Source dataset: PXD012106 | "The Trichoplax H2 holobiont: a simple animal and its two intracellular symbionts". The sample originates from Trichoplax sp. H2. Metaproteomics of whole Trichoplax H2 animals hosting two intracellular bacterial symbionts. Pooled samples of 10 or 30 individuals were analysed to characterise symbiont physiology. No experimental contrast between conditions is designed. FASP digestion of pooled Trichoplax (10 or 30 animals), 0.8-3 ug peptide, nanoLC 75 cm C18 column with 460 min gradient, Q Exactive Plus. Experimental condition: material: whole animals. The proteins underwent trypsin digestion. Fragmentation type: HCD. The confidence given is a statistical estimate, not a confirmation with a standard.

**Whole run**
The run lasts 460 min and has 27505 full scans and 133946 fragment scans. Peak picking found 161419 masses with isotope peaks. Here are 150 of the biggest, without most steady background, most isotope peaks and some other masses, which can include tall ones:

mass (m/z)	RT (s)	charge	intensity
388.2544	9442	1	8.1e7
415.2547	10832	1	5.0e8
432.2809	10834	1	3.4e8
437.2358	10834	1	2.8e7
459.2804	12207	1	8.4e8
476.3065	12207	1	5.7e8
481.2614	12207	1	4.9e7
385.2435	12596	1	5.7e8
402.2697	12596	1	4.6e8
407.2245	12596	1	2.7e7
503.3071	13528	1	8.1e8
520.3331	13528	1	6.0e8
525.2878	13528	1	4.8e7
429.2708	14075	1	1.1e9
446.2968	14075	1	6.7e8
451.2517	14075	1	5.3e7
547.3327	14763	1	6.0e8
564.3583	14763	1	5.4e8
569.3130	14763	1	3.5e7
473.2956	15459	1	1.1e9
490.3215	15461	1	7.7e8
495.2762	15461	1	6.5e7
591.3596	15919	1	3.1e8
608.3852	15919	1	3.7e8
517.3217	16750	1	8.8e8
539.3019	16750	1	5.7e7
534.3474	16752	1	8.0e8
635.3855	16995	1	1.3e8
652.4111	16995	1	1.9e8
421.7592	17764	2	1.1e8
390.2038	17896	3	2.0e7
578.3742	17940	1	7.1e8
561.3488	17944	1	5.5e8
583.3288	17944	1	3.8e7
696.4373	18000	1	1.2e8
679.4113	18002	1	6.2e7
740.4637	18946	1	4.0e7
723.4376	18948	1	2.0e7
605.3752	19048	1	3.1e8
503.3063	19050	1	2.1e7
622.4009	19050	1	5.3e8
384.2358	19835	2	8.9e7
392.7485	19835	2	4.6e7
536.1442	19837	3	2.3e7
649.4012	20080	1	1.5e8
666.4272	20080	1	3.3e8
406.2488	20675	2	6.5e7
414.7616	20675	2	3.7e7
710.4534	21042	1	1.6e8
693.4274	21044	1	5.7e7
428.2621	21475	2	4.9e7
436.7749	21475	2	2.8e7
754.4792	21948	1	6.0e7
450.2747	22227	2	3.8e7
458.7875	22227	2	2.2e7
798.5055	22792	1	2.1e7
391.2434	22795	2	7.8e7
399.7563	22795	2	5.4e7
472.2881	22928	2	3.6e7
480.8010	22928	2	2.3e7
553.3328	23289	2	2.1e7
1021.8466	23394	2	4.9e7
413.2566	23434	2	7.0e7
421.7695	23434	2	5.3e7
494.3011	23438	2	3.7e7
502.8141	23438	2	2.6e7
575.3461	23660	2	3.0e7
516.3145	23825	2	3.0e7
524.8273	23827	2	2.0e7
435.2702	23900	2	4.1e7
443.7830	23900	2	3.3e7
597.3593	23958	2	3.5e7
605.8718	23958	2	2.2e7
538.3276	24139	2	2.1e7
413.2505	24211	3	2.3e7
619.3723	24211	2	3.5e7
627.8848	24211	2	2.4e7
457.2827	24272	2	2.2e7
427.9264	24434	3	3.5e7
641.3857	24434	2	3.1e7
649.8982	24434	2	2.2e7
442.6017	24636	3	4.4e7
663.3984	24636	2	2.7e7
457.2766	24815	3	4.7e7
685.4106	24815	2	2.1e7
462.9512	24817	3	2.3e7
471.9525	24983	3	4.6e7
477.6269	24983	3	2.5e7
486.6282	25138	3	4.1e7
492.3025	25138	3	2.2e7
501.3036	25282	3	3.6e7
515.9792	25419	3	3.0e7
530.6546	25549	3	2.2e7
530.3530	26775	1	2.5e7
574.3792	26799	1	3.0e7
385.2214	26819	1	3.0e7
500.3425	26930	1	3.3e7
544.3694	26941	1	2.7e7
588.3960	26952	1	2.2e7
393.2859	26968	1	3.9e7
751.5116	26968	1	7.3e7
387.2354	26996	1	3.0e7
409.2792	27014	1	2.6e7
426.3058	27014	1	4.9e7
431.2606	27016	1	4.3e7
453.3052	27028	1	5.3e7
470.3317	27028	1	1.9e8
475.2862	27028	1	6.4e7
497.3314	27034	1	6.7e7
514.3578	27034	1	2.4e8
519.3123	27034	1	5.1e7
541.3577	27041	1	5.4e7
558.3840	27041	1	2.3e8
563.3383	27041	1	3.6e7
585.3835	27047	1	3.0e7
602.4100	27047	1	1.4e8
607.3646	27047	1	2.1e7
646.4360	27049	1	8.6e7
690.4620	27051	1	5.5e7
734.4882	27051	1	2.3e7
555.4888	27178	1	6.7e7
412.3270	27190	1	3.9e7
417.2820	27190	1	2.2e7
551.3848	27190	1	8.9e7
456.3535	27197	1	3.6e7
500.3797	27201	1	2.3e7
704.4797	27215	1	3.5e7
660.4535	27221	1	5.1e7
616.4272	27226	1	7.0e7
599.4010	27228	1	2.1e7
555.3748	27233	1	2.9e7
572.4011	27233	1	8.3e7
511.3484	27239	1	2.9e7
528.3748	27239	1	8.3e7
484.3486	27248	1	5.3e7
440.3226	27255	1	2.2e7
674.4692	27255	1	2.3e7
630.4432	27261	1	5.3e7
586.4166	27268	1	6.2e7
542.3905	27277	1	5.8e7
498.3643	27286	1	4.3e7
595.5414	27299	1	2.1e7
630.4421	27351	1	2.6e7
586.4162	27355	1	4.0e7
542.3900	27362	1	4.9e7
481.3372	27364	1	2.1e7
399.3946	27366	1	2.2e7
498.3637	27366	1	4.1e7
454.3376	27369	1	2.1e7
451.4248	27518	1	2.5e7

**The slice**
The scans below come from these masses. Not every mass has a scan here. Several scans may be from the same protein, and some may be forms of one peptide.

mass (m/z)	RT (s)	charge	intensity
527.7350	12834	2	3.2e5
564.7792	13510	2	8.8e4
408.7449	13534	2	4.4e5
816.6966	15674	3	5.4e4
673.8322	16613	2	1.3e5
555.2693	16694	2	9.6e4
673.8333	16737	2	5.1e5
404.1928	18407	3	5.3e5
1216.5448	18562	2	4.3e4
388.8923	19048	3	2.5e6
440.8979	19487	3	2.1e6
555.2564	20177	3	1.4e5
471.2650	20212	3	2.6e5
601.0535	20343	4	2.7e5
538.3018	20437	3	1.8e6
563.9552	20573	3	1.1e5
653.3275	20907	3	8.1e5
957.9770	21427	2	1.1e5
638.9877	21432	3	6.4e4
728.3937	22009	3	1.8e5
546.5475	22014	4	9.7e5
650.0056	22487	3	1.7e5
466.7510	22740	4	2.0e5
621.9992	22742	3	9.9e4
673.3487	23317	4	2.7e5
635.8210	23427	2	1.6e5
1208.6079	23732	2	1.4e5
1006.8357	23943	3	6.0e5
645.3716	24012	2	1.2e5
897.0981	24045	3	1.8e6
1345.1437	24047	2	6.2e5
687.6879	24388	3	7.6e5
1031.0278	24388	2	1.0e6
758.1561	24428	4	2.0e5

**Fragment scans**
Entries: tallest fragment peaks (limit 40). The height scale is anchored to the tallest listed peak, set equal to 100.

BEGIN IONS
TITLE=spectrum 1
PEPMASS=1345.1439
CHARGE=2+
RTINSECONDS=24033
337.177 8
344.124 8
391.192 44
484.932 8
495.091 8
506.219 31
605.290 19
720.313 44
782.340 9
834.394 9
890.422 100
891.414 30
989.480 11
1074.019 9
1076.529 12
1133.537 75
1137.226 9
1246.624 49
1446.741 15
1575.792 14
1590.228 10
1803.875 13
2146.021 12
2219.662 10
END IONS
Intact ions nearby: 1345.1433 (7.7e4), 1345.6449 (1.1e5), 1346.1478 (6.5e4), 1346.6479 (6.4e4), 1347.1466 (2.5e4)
Ranked matches:
- LGGNDSPSASDIESILGSVGIDVDSER [99%]
From: Large ribosomal subunit protein P2 (TRIADDRAFT_37976, B3S1V3, Trichoplax adhaerens)
Assigned peaks:
- 391.19: y3+
- 506.22: y4+
- 605.29: y5+
- 720.31: y6+
- 890.42: y8+
- 989.48: y9+
- 1076.53: y10+
- 1133.54: y11+
- 1246.62: y12+
- 1446.74: y14+
- 1575.79: y15+
- 1803.88: y17+
- 2146.02: y21+
- 782.34: b9-NH3+

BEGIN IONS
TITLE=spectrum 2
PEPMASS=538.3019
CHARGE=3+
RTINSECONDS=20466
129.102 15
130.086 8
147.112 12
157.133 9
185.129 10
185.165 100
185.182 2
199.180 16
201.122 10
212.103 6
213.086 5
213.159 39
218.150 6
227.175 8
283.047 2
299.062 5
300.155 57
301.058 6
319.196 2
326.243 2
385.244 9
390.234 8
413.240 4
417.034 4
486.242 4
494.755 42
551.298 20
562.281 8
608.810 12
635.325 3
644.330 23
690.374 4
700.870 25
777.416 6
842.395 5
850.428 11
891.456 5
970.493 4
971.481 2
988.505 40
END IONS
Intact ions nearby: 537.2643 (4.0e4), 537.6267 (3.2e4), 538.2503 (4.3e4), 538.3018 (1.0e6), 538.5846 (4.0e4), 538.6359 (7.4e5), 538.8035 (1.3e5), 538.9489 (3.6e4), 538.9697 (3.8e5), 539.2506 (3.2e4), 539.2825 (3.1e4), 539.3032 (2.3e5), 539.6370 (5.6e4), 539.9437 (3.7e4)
Ranked matches:
- VIIADLPNSKGDATAK [99%]
From: 3-hydroxyacyl-CoA dehydrogenase type-2 (TRIADDRAFT_22420, B3RSU4, Trichoplax adhaerens)
Assigned peaks:
- 147.11: y1+
- 218.15: y2+
- 319.20: y3+
- 390.23: y4+
- 562.28: y6+
- 690.37: y7+
- 891.46: y9+
- 988.51: y10+
- 494.76: y10++
- 551.30: y11++
- 608.81: y12++
- 644.33: y13++
- 700.87: y14++
- 213.16: b2+
- 326.24: b3+
- 129.10: y1-H2O+
- 130.09: y1-NH3+
- 201.12: y2-NH3+
- 970.49: y10-H2O+
- 971.48: y10-NH3+
- 486.24: y10-NH3++
- 635.33: y13-H2O++
- 185.17: a2+
- 157.13: int IA-CO
- 185.13: int IA
- 199.18: int II-CO
- 212.10: int PN
- 227.18: int II
- 300.16: int IAD
- 413.24: int IIAD

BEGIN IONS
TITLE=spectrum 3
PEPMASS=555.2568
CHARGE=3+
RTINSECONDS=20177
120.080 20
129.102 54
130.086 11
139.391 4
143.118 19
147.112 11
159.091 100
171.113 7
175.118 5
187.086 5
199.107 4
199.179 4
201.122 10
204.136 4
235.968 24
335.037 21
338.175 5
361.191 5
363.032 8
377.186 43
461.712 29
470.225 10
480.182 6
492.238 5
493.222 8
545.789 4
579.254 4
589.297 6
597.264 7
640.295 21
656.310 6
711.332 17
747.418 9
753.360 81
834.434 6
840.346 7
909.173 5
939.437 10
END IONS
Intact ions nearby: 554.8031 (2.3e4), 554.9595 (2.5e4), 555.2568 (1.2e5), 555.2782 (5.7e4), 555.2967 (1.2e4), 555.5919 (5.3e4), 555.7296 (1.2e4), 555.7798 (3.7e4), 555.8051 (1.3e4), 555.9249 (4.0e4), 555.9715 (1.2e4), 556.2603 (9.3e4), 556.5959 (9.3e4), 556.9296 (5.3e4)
Ranked matches:
- GHTDSVQDLAFDSSGK [99%]
From: Lissencephaly-1 homolog (TRIADDRAFT_50647, B3S4I5, Trichoplax adhaerens)
Assigned peaks:
- 147.11: y1+
- 204.14: y2+
- 493.22: y5+
- 640.30: y6+
- 711.33: y7+
- 939.44: y9+
- 470.23: y9++
- 597.26: b6+
- 840.35: b8+
- 129.10: y1-H2O+
- 130.09: y1-NH3+
- 461.71: y9-NH3++
- 480.18: b5-H2O+
- 579.25: b6-H2O+
- 120.08: imm F

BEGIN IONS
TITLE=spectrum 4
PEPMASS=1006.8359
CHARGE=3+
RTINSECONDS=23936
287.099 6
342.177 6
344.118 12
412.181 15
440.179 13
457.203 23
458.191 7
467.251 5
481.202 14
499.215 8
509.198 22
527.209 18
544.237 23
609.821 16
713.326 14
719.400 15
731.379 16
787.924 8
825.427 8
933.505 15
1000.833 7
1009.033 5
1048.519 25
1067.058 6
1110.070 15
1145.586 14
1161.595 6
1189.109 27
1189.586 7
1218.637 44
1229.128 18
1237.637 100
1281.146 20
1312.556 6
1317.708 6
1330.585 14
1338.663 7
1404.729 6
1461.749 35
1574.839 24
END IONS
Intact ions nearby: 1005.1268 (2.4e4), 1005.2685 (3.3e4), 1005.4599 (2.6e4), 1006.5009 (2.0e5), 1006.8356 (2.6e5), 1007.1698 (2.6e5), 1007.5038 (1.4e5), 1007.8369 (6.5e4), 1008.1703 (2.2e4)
Ranked matches:
- LGGNDSPSASDIESILGSVGIDVDSERLSK via the M+1 peak [99%]
From: Large ribosomal subunit protein P2 (TRIADDRAFT_37976, B3S1V3, Trichoplax adhaerens)
Assigned peaks:
- 719.40: y6+
- 933.51: y8+
- 467.25: y8++
- 1048.52: y9+
- 1161.60: y10+
- 1218.64: y11+
- 609.82: y11++
- 1317.71: y12+
- 1404.73: y13+
- 1461.75: y14+
- 731.38: y14++
- 1574.84: y15+
- 787.92: y15++
- 1009.03: y19++
- 1110.07: y21++
- 1145.59: y22++
- 1189.11: y23++
- 1237.64: y24++
- 1281.15: y25++
- 1338.66: y26++
- 342.18: b4+
- 457.20: b5+
- 544.24: b6+
- 1330.59: b14+
- 1229.13: y24-NH3++
- 440.18: b5-NH3+
- 527.21: b6-NH3+
- 1312.56: b14-H2O+
- 1000.83: precursor-NH3+++
- 287.10: int GND
- 344.12: int GGND

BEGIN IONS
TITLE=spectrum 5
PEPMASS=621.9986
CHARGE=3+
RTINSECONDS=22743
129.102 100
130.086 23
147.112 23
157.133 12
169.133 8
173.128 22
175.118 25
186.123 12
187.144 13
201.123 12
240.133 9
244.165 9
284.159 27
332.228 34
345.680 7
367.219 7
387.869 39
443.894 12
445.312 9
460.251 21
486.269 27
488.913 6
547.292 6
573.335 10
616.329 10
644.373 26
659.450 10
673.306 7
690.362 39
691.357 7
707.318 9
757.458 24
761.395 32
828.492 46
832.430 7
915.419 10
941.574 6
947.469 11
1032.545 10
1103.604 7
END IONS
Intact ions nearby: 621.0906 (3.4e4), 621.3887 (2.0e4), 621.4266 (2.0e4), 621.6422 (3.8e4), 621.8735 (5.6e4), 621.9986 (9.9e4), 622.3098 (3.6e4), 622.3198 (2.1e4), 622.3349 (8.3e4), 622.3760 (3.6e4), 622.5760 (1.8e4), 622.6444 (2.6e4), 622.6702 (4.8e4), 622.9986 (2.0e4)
Ranked matches:
- RTDIFGAADEETIIGKK [99%]
From: Splicing factor 3A subunit 1 (TRIADDRAFT_19623, B3RL27, Trichoplax adhaerens)
Assigned peaks:
- 147.11: y1+
- 332.23: y3+
- 445.31: y4+
- 659.45: y6+
- 1032.55: y9+
- 1103.60: y10+
- 616.33: y12++
- 486.27: b4+
- 690.36: b6+
- 345.68: b6++
- 761.40: b7+
- 832.43: b8+
- 947.47: b9+
- 129.10: y1-H2O+
- 130.09: y1-NH3+

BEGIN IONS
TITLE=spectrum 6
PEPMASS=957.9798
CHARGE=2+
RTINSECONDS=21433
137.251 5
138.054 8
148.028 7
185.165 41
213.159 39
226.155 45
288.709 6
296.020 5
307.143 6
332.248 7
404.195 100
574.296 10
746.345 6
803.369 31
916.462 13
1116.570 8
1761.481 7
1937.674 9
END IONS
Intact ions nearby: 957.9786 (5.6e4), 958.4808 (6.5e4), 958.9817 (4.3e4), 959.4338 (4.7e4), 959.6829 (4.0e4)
Ranked matches:
- VILDDNESLLGGDGLPKC(cam) [90%]
From: Diphosphomevalonate decarboxylase (TRIADDRAFT_55561, B3RV83, Trichoplax adhaerens)
Assigned peaks:
- 307.14: y2+
- 404.20: y3+
- 574.30: y5+
- 746.35: y7+
- 803.37: y8+
- 1116.57: y11+
- 213.16: b2+
- 185.17: a2+
- 226.16: int PK

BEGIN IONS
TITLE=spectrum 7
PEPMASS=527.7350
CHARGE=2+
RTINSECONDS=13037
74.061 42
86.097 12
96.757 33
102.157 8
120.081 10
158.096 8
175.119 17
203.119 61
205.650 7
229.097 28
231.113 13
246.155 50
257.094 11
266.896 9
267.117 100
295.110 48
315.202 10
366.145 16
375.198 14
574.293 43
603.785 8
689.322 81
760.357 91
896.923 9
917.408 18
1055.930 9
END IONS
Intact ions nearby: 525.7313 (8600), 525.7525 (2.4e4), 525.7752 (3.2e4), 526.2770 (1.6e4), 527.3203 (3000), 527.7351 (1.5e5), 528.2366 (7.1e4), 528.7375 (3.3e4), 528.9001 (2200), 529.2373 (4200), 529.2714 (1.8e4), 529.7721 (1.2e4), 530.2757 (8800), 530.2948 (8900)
Ranked matches:
- M(ox)FADQAEAR [99%]
From: Ribosomal protein L19 (TRIADDRAFT_64417, B3SDH9, Trichoplax adhaerens)
Assigned peaks:
- 175.12: y1+
- 246.16: y2+
- 375.20: y3+
- 574.29: y5+
- 689.32: y6+
- 760.36: y7+
- 295.11: b2+
- 366.15: b3+
- 231.11: b2-CH4SO+
- 267.12: a2+
- 120.08: imm F

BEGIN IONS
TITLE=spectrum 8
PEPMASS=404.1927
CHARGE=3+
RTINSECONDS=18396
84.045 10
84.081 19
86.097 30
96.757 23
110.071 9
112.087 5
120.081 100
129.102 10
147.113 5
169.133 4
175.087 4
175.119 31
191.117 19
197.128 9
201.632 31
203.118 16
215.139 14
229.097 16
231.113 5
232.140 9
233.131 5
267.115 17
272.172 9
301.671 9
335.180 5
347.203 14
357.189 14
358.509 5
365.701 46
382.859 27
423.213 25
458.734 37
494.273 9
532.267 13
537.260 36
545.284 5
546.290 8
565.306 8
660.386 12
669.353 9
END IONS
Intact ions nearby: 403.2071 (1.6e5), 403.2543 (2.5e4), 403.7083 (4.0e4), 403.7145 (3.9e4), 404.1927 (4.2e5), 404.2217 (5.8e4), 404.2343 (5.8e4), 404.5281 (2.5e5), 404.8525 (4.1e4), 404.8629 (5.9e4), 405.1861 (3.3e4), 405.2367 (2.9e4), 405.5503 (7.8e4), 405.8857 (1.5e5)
Ranked matches:
- M(ox)FADQAEARR [99%]
From: Ribosomal protein L19 (TRIADDRAFT_64417, B3SDH9, Trichoplax adhaerens)
Assigned peaks:
- 175.12: y1+
- 201.63: y3++
- 301.67: y5++
- 365.70: y6++
- 423.21: y7++
- 458.73: y8++
- 532.27: y9++
- 357.19: y6-NH3++
- 231.11: b2-CH4SO+
- 267.12: a2+
- 382.86: precursor-CH4SO+++
- 84.05: imm E-H2O
- 112.09: imm R-NH3
- 120.08: imm F

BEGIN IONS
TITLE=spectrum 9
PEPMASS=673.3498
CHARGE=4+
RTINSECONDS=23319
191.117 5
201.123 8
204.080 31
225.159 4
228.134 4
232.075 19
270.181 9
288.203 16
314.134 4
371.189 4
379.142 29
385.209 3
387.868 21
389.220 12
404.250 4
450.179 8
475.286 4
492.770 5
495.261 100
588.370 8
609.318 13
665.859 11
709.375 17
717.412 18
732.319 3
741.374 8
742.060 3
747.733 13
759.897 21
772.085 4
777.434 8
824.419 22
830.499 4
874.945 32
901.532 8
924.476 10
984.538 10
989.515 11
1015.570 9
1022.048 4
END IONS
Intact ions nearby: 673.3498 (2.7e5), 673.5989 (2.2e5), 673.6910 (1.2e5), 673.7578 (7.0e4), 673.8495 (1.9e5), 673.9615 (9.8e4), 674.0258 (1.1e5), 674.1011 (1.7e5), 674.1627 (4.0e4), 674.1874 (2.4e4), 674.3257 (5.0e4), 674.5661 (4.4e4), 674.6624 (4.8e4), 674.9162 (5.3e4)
Ranked matches:
- C(cam)AFAPTDVTKEQDVLNAIELAKEK [99%]
From: 3-hydroxyacyl-CoA dehydrogenase type-2 (TRIADDRAFT_22420, B3RSU4, Trichoplax adhaerens)
Assigned peaks:
- 404.25: y3+
- 475.29: y4+
- 588.37: y5+
- 717.41: y6+
- 830.50: y7+
- 901.53: y8+
- 1015.57: y9+
- 1022.05: y18++
- 747.73: y20+++
- 232.08: b2+
- 379.14: b3+
- 450.18: b4+
- 732.32: b13++
- 204.08: a2+
- 314.13: int PTD

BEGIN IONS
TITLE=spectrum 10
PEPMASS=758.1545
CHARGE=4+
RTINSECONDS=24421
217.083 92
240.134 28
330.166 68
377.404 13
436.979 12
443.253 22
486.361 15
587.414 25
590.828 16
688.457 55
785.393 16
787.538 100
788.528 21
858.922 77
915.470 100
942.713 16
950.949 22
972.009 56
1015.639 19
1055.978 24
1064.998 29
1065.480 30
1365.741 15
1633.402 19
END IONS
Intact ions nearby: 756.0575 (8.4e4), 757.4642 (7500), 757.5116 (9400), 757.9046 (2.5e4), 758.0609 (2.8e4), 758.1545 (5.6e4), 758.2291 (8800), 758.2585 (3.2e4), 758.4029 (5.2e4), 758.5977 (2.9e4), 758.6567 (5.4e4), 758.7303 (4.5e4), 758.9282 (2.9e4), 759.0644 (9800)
Ranked matches:
- EKPSIVWKLDEEDDSELDIVTTLLIK via the M+1 peak [90%]
From: Nucleophosmin (TRIADDRAFT_58657, B3S3B2, Trichoplax adhaerens)
Assigned peaks:
- 486.36: y4+
- 587.41: y5+
- 688.46: y6+
- 787.54: y7+
- 1015.64: y9+
- 785.39: b13++
- 950.95: b16++
- 1065.00: b18++
- 240.13: b2-H2O+
- 1055.98: b18-H2O++
- 330.17: int SEL

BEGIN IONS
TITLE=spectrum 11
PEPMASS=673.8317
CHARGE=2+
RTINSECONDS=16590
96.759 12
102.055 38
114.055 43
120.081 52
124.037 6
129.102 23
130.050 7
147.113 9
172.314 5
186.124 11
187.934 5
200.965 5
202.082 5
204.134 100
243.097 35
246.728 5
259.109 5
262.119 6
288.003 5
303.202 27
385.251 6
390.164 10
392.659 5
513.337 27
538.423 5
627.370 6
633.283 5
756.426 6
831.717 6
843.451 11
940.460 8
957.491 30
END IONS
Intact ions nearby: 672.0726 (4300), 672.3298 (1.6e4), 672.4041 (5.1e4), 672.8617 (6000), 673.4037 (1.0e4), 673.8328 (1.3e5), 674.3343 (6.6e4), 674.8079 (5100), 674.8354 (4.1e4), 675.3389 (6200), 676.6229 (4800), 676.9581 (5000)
Ranked matches:
- (ac)-AEFNSENPLVGK [99%]
From: Lipocalin/cytosolic fatty-acid binding domain-containing protein (TRIADDRAFT_59085, B3S4H3, Trichoplax adhaerens)
Assigned peaks:
- 147.11: y1+
- 204.13: y2+
- 303.20: y3+
- 513.34: y5+
- 627.37: y6+
- 756.43: y7+
- 843.45: y8+
- 957.49: y9+
- 114.06: b1+
- 243.10: b2+
- 390.16: b3+
- 129.10: y1-H2O+
- 186.12: y2-H2O+
- 940.46: y9-NH3+
- 202.08: int NS
- 262.12: int FN
- 102.06: imm E
- 120.08: imm F

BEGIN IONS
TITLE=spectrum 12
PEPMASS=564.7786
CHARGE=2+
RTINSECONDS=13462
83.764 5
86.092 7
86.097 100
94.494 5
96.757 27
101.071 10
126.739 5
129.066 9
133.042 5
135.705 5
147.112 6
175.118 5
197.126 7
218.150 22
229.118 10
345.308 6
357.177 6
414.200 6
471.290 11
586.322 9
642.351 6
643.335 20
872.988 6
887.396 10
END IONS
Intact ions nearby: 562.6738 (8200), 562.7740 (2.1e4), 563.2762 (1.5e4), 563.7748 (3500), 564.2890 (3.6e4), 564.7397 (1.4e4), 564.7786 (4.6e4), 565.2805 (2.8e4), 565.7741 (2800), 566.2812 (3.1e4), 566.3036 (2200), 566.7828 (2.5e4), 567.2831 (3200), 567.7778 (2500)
Ranked matches:
- GALDEGN(deam)GPVAK [98%]
From: Nucleophosmin (TRIADDRAFT_58657, B3S3B2, Trichoplax adhaerens)
Assigned peaks:
- 147.11: y1+
- 218.15: y2+
- 471.29: y5+
- 586.32: y6+
- 643.34: y7+
- 887.40: y9+
- 129.07: b2+
- 357.18: b4+
- 101.07: a2+
- 197.13: int PV
- 229.12: int LD
- 86.10: imm L/I

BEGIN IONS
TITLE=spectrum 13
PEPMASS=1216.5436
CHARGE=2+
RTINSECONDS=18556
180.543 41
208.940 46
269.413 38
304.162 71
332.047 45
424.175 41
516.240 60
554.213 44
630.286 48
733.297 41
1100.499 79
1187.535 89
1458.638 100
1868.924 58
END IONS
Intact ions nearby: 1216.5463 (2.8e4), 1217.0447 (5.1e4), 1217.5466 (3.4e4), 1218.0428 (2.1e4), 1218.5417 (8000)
Ranked matches:
- LC(cam)AQEMIQGDVSPGASASNPDER [90%]
From: 3-hydroxyacyl-CoA dehydrogenase type-2 (TRIADDRAFT_22420, B3RSU4, Trichoplax adhaerens)
Assigned peaks:
- 304.16: y2+
- 516.24: y4+
- 630.29: y5+
- 1100.50: y11+
- 1187.54: y12+
- 1458.64: y15+
- 733.30: b6+

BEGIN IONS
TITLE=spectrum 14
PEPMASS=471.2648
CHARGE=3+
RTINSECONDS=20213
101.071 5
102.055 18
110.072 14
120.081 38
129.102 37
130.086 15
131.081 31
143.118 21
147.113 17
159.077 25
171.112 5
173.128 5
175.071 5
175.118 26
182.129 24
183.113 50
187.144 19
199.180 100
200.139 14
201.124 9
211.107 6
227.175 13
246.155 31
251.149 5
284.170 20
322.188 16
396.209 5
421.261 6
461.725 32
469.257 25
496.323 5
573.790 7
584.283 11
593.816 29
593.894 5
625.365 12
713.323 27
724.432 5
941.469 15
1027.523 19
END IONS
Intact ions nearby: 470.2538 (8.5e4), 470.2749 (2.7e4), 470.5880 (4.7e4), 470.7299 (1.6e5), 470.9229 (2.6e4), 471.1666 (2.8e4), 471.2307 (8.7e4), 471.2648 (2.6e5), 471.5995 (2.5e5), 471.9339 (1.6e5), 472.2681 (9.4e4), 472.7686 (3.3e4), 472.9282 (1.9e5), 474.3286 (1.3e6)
Ranked matches:
- IISASSEVEVIHK [99%]
From: DOMON domain-containing protein (TRIADDRAFT_64351, B3SB41, Trichoplax adhaerens)
Assigned peaks:
- 147.11: y1+
- 284.17: y2+
- 496.32: y4+
- 625.37: y5+
- 724.43: y6+
- 227.18: b2+
- 129.10: y1-H2O+
- 130.09: y1-NH3+
- 199.18: a2+
- 102.06: imm E
- 110.07: imm H

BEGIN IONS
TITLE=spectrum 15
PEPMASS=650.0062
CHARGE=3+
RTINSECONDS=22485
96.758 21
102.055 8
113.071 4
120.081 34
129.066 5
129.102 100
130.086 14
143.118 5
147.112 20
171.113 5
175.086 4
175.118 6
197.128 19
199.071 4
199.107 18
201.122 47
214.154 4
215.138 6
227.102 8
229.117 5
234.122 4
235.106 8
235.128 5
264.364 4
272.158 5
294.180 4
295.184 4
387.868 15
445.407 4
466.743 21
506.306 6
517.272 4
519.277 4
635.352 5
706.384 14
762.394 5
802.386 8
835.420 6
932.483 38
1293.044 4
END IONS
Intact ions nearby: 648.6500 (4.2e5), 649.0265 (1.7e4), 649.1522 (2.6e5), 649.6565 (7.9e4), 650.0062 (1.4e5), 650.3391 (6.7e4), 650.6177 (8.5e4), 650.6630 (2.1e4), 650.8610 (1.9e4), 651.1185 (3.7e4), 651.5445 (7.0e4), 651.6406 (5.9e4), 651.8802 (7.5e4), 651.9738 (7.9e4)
Ranked matches:
- LKADTDTGLTPEAEFLAR [90%]
From: Splicing factor 3A subunit 1 (TRIADDRAFT_19623, B3RL27, Trichoplax adhaerens)
Assigned peaks:
- 175.12: y1+
- 506.31: y4+
- 635.35: y5+
- 706.38: y6+
- 835.42: y7+
- 932.48: y8+
- 466.74: y8++
- 517.27: y9++
- 802.39: b8+
- 272.16: int TGL
- 102.06: imm E
- 120.08: imm F

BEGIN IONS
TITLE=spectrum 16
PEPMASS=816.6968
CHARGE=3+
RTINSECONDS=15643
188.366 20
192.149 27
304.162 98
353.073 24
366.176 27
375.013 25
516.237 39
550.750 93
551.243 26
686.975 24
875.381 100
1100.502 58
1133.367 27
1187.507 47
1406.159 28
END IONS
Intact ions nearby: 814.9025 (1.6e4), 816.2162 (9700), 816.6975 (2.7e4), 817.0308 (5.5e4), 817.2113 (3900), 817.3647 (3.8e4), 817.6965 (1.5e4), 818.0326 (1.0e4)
Against scan 13, this peptide measures about 16.00 Da heavier. The peaks in common include scan 13's y2+, y4+ and y11+.
Ranked matches:
- LC(cam)AQEM(ox)IQGDVSPGASASNPDER [60%]
From: 3-hydroxyacyl-CoA dehydrogenase type-2 (TRIADDRAFT_22420, B3RSU4, Trichoplax adhaerens), if the peptide is right
Assigned peaks:
- 304.16: y2+
- 516.24: y4+
- 875.38: y8+
- 1100.50: y11+
- 550.75: y11++
- 1187.51: y12+

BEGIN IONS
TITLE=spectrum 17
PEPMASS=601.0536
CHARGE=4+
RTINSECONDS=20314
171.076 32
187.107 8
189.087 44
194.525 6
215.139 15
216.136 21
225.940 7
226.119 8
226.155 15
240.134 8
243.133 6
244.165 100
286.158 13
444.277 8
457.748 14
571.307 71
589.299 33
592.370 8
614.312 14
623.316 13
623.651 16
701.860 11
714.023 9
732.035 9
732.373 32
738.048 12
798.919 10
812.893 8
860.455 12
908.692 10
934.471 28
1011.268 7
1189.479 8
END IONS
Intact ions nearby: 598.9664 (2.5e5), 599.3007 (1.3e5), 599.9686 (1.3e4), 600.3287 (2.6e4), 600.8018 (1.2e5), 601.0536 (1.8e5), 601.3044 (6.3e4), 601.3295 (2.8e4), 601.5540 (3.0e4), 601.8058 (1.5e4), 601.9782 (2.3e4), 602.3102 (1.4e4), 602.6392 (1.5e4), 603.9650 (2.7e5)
Ranked matches: no confident match

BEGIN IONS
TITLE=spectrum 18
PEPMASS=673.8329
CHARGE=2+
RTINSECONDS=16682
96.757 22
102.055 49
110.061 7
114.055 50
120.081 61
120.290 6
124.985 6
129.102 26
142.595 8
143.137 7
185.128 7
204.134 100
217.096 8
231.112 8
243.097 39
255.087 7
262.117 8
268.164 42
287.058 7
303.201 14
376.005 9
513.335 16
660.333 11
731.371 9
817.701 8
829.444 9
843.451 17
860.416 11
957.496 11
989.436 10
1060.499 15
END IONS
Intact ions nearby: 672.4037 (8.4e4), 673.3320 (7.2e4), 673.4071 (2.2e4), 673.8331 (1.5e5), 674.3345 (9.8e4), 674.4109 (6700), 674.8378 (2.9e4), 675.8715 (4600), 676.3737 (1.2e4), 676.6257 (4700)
The same precursor as scan 11, but 2 min later. Shared peaks include scan 11's b1+, b2+, y2+, y3+, y5+, y8+ and y9+.
Ranked matches:
- (ac)-AEFNSENPLVGK [99%]
From: Lipocalin/cytosolic fatty-acid binding domain-containing protein (TRIADDRAFT_59085, B3S4H3, Trichoplax adhaerens)
Assigned peaks:
- 204.13: y2+
- 303.20: y3+
- 513.34: y5+
- 843.45: y8+
- 957.50: y9+
- 114.06: b1+
- 243.10: b2+
- 129.10: y1-H2O+
- 262.12: int FN
- 102.06: imm E
- 120.08: imm F

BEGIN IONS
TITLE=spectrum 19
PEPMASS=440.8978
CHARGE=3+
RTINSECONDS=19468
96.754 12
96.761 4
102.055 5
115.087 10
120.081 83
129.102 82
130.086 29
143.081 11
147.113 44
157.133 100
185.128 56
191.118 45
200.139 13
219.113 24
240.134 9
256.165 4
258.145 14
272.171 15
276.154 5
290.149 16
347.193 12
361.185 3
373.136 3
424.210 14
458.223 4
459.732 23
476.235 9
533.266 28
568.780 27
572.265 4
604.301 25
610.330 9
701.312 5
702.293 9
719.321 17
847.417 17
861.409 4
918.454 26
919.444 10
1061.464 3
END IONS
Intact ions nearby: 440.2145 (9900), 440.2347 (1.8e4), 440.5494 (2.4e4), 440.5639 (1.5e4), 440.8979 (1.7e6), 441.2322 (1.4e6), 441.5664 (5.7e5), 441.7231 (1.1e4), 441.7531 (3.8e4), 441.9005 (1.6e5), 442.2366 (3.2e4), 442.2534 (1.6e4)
Ranked matches:
- LAAFAKQDEAEK [99%]
From: Ribosomal protein L19 (TRIADDRAFT_64417, B3SDH9, Trichoplax adhaerens)
Assigned peaks:
- 147.11: y1+
- 276.15: y2+
- 347.19: y3+
- 476.24: y4+
- 719.32: y6+
- 847.42: y7+
- 424.21: y7++
- 918.45: y8+
- 459.73: y8++
- 533.27: y9++
- 568.78: y10++
- 604.30: y11++
- 185.13: b2+
- 256.17: b3+
- 129.10: y1-H2O+
- 130.09: y1-NH3+
- 258.15: y2-H2O+
- 458.22: y4-H2O+
- 701.31: y6-H2O+
- 702.29: y6-NH3+
- 157.13: a2+
- 115.09: int AA-CO
- 143.08: int AA
- 191.12: int AF-CO
- 200.14: int AK
- 219.11: int AF
- 290.15: int AAF
- 361.19: int AAFA
- 373.14: int QDE
- 102.06: imm E
- 120.08: imm F

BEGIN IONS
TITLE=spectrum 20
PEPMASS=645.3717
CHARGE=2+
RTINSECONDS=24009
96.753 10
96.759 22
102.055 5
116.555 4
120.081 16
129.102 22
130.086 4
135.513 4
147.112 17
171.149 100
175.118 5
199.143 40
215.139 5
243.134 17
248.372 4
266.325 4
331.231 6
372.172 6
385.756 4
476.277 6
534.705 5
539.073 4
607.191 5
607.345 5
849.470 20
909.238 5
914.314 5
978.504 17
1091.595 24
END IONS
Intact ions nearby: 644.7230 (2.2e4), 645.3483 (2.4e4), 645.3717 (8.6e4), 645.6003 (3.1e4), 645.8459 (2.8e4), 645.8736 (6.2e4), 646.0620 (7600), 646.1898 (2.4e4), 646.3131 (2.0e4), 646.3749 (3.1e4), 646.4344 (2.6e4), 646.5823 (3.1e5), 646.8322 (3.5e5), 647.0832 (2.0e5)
Ranked matches:
- VVLEELFELAK [99%]
From: TOG domain-containing protein (TRIADDRAFT_58366, B3S1W8, Trichoplax adhaerens)
Assigned peaks:
- 147.11: y1+
- 331.23: y3+
- 607.35: y5+
- 849.47: y7+
- 978.50: y8+
- 1091.60: y9+
- 199.14: b2+
- 129.10: y1-H2O+
- 130.09: y1-NH3+
- 171.15: a2+
- 215.14: int LE-CO
- 243.13: int LE
- 102.06: imm E
- 120.08: imm F

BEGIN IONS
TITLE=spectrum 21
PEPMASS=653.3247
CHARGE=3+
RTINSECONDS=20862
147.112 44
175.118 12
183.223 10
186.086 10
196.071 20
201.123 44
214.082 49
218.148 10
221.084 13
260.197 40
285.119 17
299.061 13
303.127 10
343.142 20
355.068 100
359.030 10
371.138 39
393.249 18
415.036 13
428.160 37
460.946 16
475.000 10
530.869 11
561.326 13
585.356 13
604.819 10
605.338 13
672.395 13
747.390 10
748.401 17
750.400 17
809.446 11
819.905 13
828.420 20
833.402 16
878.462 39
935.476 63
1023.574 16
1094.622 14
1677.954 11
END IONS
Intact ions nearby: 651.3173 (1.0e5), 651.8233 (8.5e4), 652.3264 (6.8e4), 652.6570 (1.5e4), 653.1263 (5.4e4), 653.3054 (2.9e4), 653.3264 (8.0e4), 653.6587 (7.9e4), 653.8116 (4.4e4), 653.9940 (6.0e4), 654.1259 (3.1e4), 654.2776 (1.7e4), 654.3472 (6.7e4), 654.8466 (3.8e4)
Ranked matches:
- GSSAC(cam)STVNATLHSPVELK [99%]
From: Nucleophosmin (TRIADDRAFT_58657, B3S3B2, Trichoplax adhaerens)
Assigned peaks:
- 147.11: y1+
- 260.20: y2+
- 585.36: y5+
- 672.40: y6+
- 809.45: y7+
- 1023.57: y9+
- 1094.62: y10+
- 748.40: y14++
- 828.42: y15++
- 303.13: b4+
- 819.91: y15-NH3++
- 214.08: b3-H2O+
- 285.12: b4-H2O+

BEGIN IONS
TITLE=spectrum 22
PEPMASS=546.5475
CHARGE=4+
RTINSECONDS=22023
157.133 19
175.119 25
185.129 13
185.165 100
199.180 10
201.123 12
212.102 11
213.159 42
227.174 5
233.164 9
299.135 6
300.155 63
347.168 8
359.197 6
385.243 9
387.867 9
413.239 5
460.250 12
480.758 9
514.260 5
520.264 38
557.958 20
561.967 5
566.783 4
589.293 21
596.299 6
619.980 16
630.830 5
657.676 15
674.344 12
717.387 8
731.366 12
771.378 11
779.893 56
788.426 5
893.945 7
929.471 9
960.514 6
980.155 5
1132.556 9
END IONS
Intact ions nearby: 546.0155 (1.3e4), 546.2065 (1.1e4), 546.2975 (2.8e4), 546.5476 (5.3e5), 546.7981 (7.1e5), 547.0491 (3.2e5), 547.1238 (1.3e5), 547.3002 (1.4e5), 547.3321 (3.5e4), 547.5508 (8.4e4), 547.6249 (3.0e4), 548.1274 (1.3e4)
Against scan 2, this peptide measures about 570.28 Da heavier. Recurring here: scan 2's b2+. Moved by the same mass, divided by the ion's charge: scan 2's y1+ to 717.39 (y6+ here), y2+ to 788.43 (y7+ here), y4+ to 960.51 (y9+ here), y6+ to 1132.56 (y11+ here), y10++ to 779.89 (y15++ here).
Ranked matches:
- VIIADLPNSKGDATAKEIGDR [99%]
From: 3-hydroxyacyl-CoA dehydrogenase type-2 (TRIADDRAFT_22420, B3RSU4, Trichoplax adhaerens)
Assigned peaks:
- 175.12: y1+
- 347.17: y3+
- 460.25: y4+
- 589.29: y5+
- 717.39: y6+
- 359.20: y6++
- 788.43: y7+
- 960.51: y9+
- 480.76: y9++
- 1132.56: y11+
- 566.78: y11++
- 630.83: y12++
- 674.34: y13++
- 731.37: y14++
- 779.89: y15++
- 520.26: y15+++
- 557.96: y16+++
- 893.95: y17++
- 596.30: y17+++
- 929.47: y18++
- 619.98: y18+++
- 657.68: y19+++
- 213.16: b2+
- 771.38: y15-NH3++
- 185.17: a2+
- 157.13: int IA-CO
- 185.13: int IA
- 199.18: int II-CO
- 212.10: int PN
- 227.17: int II
- 299.14: int PNS
- 300.16: int IAD
- 413.24: int IIAD

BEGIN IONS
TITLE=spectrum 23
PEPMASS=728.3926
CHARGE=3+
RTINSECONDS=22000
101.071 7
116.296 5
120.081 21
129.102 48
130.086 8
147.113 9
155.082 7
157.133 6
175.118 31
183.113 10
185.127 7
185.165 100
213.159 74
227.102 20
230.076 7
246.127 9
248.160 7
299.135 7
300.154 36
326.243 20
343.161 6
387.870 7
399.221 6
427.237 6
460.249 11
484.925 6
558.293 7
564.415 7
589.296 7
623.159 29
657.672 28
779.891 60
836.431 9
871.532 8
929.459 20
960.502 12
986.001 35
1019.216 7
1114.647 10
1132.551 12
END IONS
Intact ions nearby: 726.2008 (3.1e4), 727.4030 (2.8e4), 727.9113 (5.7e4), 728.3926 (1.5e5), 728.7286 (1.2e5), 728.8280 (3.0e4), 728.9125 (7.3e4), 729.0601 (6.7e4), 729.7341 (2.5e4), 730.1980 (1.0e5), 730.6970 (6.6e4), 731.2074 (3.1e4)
Same neutral mass as scan 22, in a different charge state and at about the same time. Recurring here: that scan's y1+, y4+, y5+, y9+, y11+, y15++, y18++ and y19+++.
Ranked matches:
- VIIADLPNSKGDATAKEIGDR [90%]
From: 3-hydroxyacyl-CoA dehydrogenase type-2 (TRIADDRAFT_22420, B3RSU4, Trichoplax adhaerens)
Assigned peaks:
- 175.12: y1+
- 460.25: y4+
- 589.30: y5+
- 960.50: y9+
- 1132.55: y11+
- 779.89: y15++
- 836.43: y16++
- 929.46: y18++
- 986.00: y19++
- 657.67: y19+++
- 213.16: b2+
- 326.24: b3+
- 185.17: a2+
- 157.13: int IA-CO
- 185.13: int IA
- 299.14: int PNS
- 300.15: int IAD

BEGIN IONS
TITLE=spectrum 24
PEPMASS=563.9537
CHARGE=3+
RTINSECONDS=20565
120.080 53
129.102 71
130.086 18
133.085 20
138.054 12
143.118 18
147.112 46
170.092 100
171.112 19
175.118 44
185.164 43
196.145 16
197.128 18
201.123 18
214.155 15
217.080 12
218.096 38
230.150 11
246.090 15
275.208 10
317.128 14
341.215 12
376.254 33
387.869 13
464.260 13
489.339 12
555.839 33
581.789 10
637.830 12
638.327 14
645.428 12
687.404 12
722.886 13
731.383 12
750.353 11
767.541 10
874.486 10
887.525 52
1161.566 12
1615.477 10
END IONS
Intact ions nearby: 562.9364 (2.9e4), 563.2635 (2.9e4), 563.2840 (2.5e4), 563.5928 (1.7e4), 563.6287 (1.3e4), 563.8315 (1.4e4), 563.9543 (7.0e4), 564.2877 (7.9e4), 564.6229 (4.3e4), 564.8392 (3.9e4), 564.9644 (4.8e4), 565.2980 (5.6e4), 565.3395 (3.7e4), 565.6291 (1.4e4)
Ranked matches:
- NMAVLDGDNDGVITKK [99%]
From: JmjC domain-containing protein (TRIADDRAFT_57484, B3RZK0, Trichoplax adhaerens)
Assigned peaks:
- 147.11: y1+
- 275.21: y2+
- 376.25: y3+
- 489.34: y4+
- 645.43: y6+
- 874.49: y8+
- 1161.57: y11+
- 637.83: y12++
- 722.89: y14++
- 246.09: b2+
- 317.13: b3+
- 129.10: y1-H2O+
- 130.09: y1-NH3+
- 218.10: a2+
- 638.33: y12++ iso1

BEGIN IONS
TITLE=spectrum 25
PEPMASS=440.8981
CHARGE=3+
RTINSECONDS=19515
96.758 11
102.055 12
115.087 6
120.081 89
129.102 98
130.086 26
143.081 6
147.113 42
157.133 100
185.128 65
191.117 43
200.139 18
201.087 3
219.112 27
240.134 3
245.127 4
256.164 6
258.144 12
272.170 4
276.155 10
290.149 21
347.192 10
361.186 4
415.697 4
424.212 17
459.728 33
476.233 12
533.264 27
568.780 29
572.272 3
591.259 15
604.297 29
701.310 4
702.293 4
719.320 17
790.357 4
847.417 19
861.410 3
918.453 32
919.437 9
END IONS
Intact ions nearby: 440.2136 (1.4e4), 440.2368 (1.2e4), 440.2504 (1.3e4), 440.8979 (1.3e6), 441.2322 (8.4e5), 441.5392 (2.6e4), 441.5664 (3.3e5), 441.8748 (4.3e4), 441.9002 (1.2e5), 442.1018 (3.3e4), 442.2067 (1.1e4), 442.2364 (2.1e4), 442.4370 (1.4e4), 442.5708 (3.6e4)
The same precursor as scan 19. Shared peaks include scan 19's y6+, y7+, y7++, y8+, y8++, y9++, y10++ and y11++.
Ranked matches:
- LAAFAKQDEAEK [99%]
From: Ribosomal protein L19 (TRIADDRAFT_64417, B3SDH9, Trichoplax adhaerens)
Assigned peaks:
- 147.11: y1+
- 276.16: y2+
- 347.19: y3+
- 476.23: y4+
- 591.26: y5+
- 719.32: y6+
- 847.42: y7+
- 424.21: y7++
- 918.45: y8+
- 459.73: y8++
- 533.26: y9++
- 568.78: y10++
- 604.30: y11++
- 185.13: b2+
- 256.16: b3+
- 129.10: y1-H2O+
- 130.09: y1-NH3+
- 258.14: y2-H2O+
- 701.31: y6-H2O+
- 702.29: y6-NH3+
- 415.70: y7-NH3++
- 157.13: a2+
- 115.09: int AA-CO
- 143.08: int AA
- 191.12: int AF-CO
- 200.14: int AK
- 201.09: int EA
- 219.11: int AF
- 290.15: int AAF
- 361.19: int AAFA
- 102.06: imm E
- 120.08: imm F

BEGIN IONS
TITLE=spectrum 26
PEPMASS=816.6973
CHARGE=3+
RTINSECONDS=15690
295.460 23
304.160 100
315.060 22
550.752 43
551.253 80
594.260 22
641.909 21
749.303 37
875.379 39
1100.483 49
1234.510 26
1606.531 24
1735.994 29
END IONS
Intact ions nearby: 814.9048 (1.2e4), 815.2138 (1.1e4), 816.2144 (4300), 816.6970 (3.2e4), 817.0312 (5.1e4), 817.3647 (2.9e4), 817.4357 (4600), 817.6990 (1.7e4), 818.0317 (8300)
Relative to scan 13, this peptide measures about 16.00 Da heavier. Shared peaks include that scan's y2+ and y11+. Moved by the same mass: that scan's b6+ to 749.30.
Ranked matches:
- LC(cam)AQEM(ox)IQGDVSPGASASNPDER [60%]
From: 3-hydroxyacyl-CoA dehydrogenase type-2 (TRIADDRAFT_22420, B3RSU4, Trichoplax adhaerens), if the peptide is right
Assigned peaks:
- 304.16: y2+
- 875.38: y8+
- 1100.48: y11+
- 550.75: y11++
- 594.26: y12++
- 749.30: b6+

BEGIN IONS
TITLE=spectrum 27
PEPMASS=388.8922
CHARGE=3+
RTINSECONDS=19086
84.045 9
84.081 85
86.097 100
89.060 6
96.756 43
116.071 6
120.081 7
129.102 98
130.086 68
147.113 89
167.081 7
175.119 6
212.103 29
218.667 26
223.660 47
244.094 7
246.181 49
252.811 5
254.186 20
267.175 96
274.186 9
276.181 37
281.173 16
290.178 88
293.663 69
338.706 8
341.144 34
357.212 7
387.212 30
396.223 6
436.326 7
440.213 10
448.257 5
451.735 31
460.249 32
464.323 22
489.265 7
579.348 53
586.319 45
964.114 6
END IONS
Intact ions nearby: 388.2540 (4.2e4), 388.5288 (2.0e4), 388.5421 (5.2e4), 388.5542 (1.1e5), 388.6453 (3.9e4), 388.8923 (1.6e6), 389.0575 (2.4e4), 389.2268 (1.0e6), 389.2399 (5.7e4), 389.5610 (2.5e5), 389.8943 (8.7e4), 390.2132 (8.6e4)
Ranked matches: unidentified

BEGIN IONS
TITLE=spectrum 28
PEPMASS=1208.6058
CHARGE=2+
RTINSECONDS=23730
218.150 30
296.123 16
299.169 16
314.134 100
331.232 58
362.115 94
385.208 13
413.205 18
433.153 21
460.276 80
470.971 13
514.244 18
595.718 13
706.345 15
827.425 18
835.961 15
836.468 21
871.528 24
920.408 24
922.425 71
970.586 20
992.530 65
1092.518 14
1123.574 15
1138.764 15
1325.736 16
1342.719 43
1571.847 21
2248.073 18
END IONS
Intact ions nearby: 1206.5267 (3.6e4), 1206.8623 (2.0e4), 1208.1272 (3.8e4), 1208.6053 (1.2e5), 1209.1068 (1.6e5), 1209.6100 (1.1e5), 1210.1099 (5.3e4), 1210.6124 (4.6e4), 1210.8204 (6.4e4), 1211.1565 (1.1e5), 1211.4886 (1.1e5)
Ranked matches:
- C(pyrocam)AFAPTDVTKEQDVLNAIELAK [70%]
From: 3-hydroxyacyl-CoA dehydrogenase type-2 (TRIADDRAFT_22420, B3RSU4, Trichoplax adhaerens), if the peptide is right
Assigned peaks:
- 218.15: y2+
- 331.23: y3+
- 460.28: y4+
- 871.53: y8+
- 970.59: y9+
- 1342.72: y12+
- 1571.85: y14+
- 835.96: y15++
- 992.53: y18++
- 362.12: b3+
- 433.15: b4+
- 922.43: b17++
- 296.12: int PTD-H2O
- 299.17: int LNA
- 314.13: int PTD
- 836.47: y15++ iso1

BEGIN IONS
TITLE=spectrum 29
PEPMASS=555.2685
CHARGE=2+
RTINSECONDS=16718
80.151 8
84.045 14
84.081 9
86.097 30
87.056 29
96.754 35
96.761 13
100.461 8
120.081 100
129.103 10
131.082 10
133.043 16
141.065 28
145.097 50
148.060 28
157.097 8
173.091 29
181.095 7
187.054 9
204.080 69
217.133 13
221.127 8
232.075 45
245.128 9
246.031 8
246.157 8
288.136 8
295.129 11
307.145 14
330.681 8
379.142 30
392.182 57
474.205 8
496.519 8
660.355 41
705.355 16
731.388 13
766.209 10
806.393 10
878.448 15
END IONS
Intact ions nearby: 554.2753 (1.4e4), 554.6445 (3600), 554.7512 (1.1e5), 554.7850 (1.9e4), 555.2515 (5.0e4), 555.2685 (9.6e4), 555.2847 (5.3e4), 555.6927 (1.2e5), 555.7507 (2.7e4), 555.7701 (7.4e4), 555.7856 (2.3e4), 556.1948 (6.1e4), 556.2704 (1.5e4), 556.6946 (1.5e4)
Ranked matches:
- C(cam)AFAPTDVTK [90%]
From: 3-hydroxyacyl-CoA dehydrogenase type-2 (TRIADDRAFT_22420, B3RSU4, Trichoplax adhaerens)
Assigned peaks:
- 660.36: y6+
- 330.68: y6++
- 731.39: y7+
- 232.08: b2+
- 379.14: b3+
- 129.10: y1-H2O+
- 133.04: a1+
- 204.08: a2+
- 84.08: imm K-NH3
- 120.08: imm F

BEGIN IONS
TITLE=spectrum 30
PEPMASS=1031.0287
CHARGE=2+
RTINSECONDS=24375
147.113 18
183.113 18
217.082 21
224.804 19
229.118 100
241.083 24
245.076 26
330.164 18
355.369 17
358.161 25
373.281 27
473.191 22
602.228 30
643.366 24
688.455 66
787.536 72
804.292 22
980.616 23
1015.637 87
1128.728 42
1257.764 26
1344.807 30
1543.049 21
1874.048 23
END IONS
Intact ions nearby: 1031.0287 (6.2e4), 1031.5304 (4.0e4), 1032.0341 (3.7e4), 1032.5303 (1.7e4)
Ranked matches:
- LDEEDDSELDIVTTLLIK [99%]
From: Nucleophosmin (TRIADDRAFT_58657, B3S3B2, Trichoplax adhaerens)
Assigned peaks:
- 147.11: y1+
- 373.28: y3+
- 688.46: y6+
- 787.54: y7+
- 1015.64: y9+
- 1128.73: y10+
- 1257.76: y11+
- 1344.81: y12+
- 229.12: b2+
- 358.16: b3+
- 602.23: b5+
- 804.29: b7+
- 330.16: a3+
- 217.08: int SE
- 245.08: int DE

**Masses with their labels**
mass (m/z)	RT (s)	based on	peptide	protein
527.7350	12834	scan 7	M(ox)FADQAEAR	Ribosomal protein L19 (B3SDH9)
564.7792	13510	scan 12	GALDEGN(deam)GPVAK	Nucleophosmin (B3S3B2)
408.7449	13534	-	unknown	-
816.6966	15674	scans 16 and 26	LC(cam)AQEM(ox)IQGDVSPGASASNPDER (uncertain)	3-hydroxyacyl-CoA dehydrogenase type-2 (B3RSU4), if the peptide is right
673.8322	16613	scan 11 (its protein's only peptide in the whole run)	(ac)-AEFNSENPLVGK	Lipocalin/cytosolic fatty-acid binding domain-containing protein (B3S4H3) (rests on one peptide)
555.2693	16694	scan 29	C(cam)AFAPTDVTK	3-hydroxyacyl-CoA dehydrogenase type-2 (B3RSU4)
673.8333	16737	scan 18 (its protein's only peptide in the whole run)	(ac)-AEFNSENPLVGK	Lipocalin/cytosolic fatty-acid binding domain-containing protein (B3S4H3) (rests on one peptide)
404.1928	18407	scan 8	M(ox)FADQAEARR	Ribosomal protein L19 (B3SDH9)
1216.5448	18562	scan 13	LC(cam)AQEMIQGDVSPGASASNPDER	3-hydroxyacyl-CoA dehydrogenase type-2 (B3RSU4)
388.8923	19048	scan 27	unknown	-
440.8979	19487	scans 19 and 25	LAAFAKQDEAEK	Ribosomal protein L19 (B3SDH9)
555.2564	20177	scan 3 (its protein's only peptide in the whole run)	GHTDSVQDLAFDSSGK	TRIADDRAFT_50647 (rests on one peptide)
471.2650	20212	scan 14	IISASSEVEVIHK	DOMON domain-containing protein (B3SB41)
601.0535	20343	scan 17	unknown	-
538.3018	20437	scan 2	VIIADLPNSKGDATAK	3-hydroxyacyl-CoA dehydrogenase type-2 (B3RSU4)
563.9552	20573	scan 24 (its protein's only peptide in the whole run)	NMAVLDGDNDGVITKK	JmjC domain-containing protein (B3RZK0) (rests on one peptide)
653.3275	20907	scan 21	GSSAC(cam)STVNATLHSPVELK	Nucleophosmin (B3S3B2)
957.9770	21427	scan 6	VILDDNESLLGGDGLPKC(cam)	Diphosphomevalonate decarboxylase (B3RV83)
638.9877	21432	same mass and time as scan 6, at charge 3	VILDDNESLLGGDGLPKC(cam)	Diphosphomevalonate decarboxylase (B3RV83)
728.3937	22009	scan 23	VIIADLPNSKGDATAKEIGDR	3-hydroxyacyl-CoA dehydrogenase type-2 (B3RSU4)
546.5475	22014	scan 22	VIIADLPNSKGDATAKEIGDR	3-hydroxyacyl-CoA dehydrogenase type-2 (B3RSU4)
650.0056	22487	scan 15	LKADTDTGLTPEAEFLAR	Splicing factor 3A subunit 1 (B3RL27)
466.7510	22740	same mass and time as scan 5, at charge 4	RTDIFGAADEETIIGKK	Splicing factor 3A subunit 1 (B3RL27)
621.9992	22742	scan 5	RTDIFGAADEETIIGKK	Splicing factor 3A subunit 1 (B3RL27)
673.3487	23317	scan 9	C(cam)AFAPTDVTKEQDVLNAIELAKEK	3-hydroxyacyl-CoA dehydrogenase type-2 (B3RSU4)
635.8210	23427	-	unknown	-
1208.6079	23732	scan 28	C(pyrocam)AFAPTDVTKEQDVLNAIELAK (uncertain)	3-hydroxyacyl-CoA dehydrogenase type-2 (B3RSU4), if the peptide is right
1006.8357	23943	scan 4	LGGNDSPSASDIESILGSVGIDVDSERLSK via the M+1 peak	Large ribosomal subunit protein P2 (B3S1V3)
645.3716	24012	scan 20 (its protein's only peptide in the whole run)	VVLEELFELAK	TOG domain-containing protein (B3S1W8) (rests on one peptide)
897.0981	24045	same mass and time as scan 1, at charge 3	LGGNDSPSASDIESILGSVGIDVDSER	Large ribosomal subunit protein P2 (B3S1V3)
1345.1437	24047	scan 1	LGGNDSPSASDIESILGSVGIDVDSER	Large ribosomal subunit protein P2 (B3S1V3)
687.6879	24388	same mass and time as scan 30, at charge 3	LDEEDDSELDIVTTLLIK	Nucleophosmin (B3S3B2)
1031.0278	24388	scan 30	LDEEDDSELDIVTTLLIK	Nucleophosmin (B3S3B2)
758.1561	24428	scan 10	EKPSIVWKLDEEDDSELDIVTTLLIK via the M+1 peak	Nucleophosmin (B3S3B2)

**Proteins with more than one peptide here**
- Scans 1 and 4: 2 peptides of Large ribosomal subunit protein P2 (TRIADDRAFT_37976, B3S1V3, Trichoplax adhaerens). These scans cover residues 12-41 of its 112 residues.
- Scans 2, 9, 13, 22, 23 and 29: 5 peptides of 3-hydroxyacyl-CoA dehydrogenase type-2 (TRIADDRAFT_22420, B3RSU4, Trichoplax adhaerens). These scans cover residues 33-77 and 125-147 of its 261 residues. Scans 16, 26 and 28 may belong here too.
- Scans 5 and 15: 2 peptides of Splicing factor 3A subunit 1 (TRIADDRAFT_19623, B3RL27, Trichoplax adhaerens). These scans cover residues 415-431 and 628-645 of its 738 residues.
- Scans 7, 8, 19 and 25: 3 peptides of Ribosomal protein L19 (TRIADDRAFT_64417, B3SDH9, Trichoplax adhaerens). These scans cover residues 154-163 and 185-196 of its 196 residues.
- Scans 10, 12, 21 and 30: 4 peptides of Nucleophosmin (TRIADDRAFT_58657, B3S3B2, Trichoplax adhaerens). These scans cover residues 16-41, 80-98 and 143-154 of its 223 residues.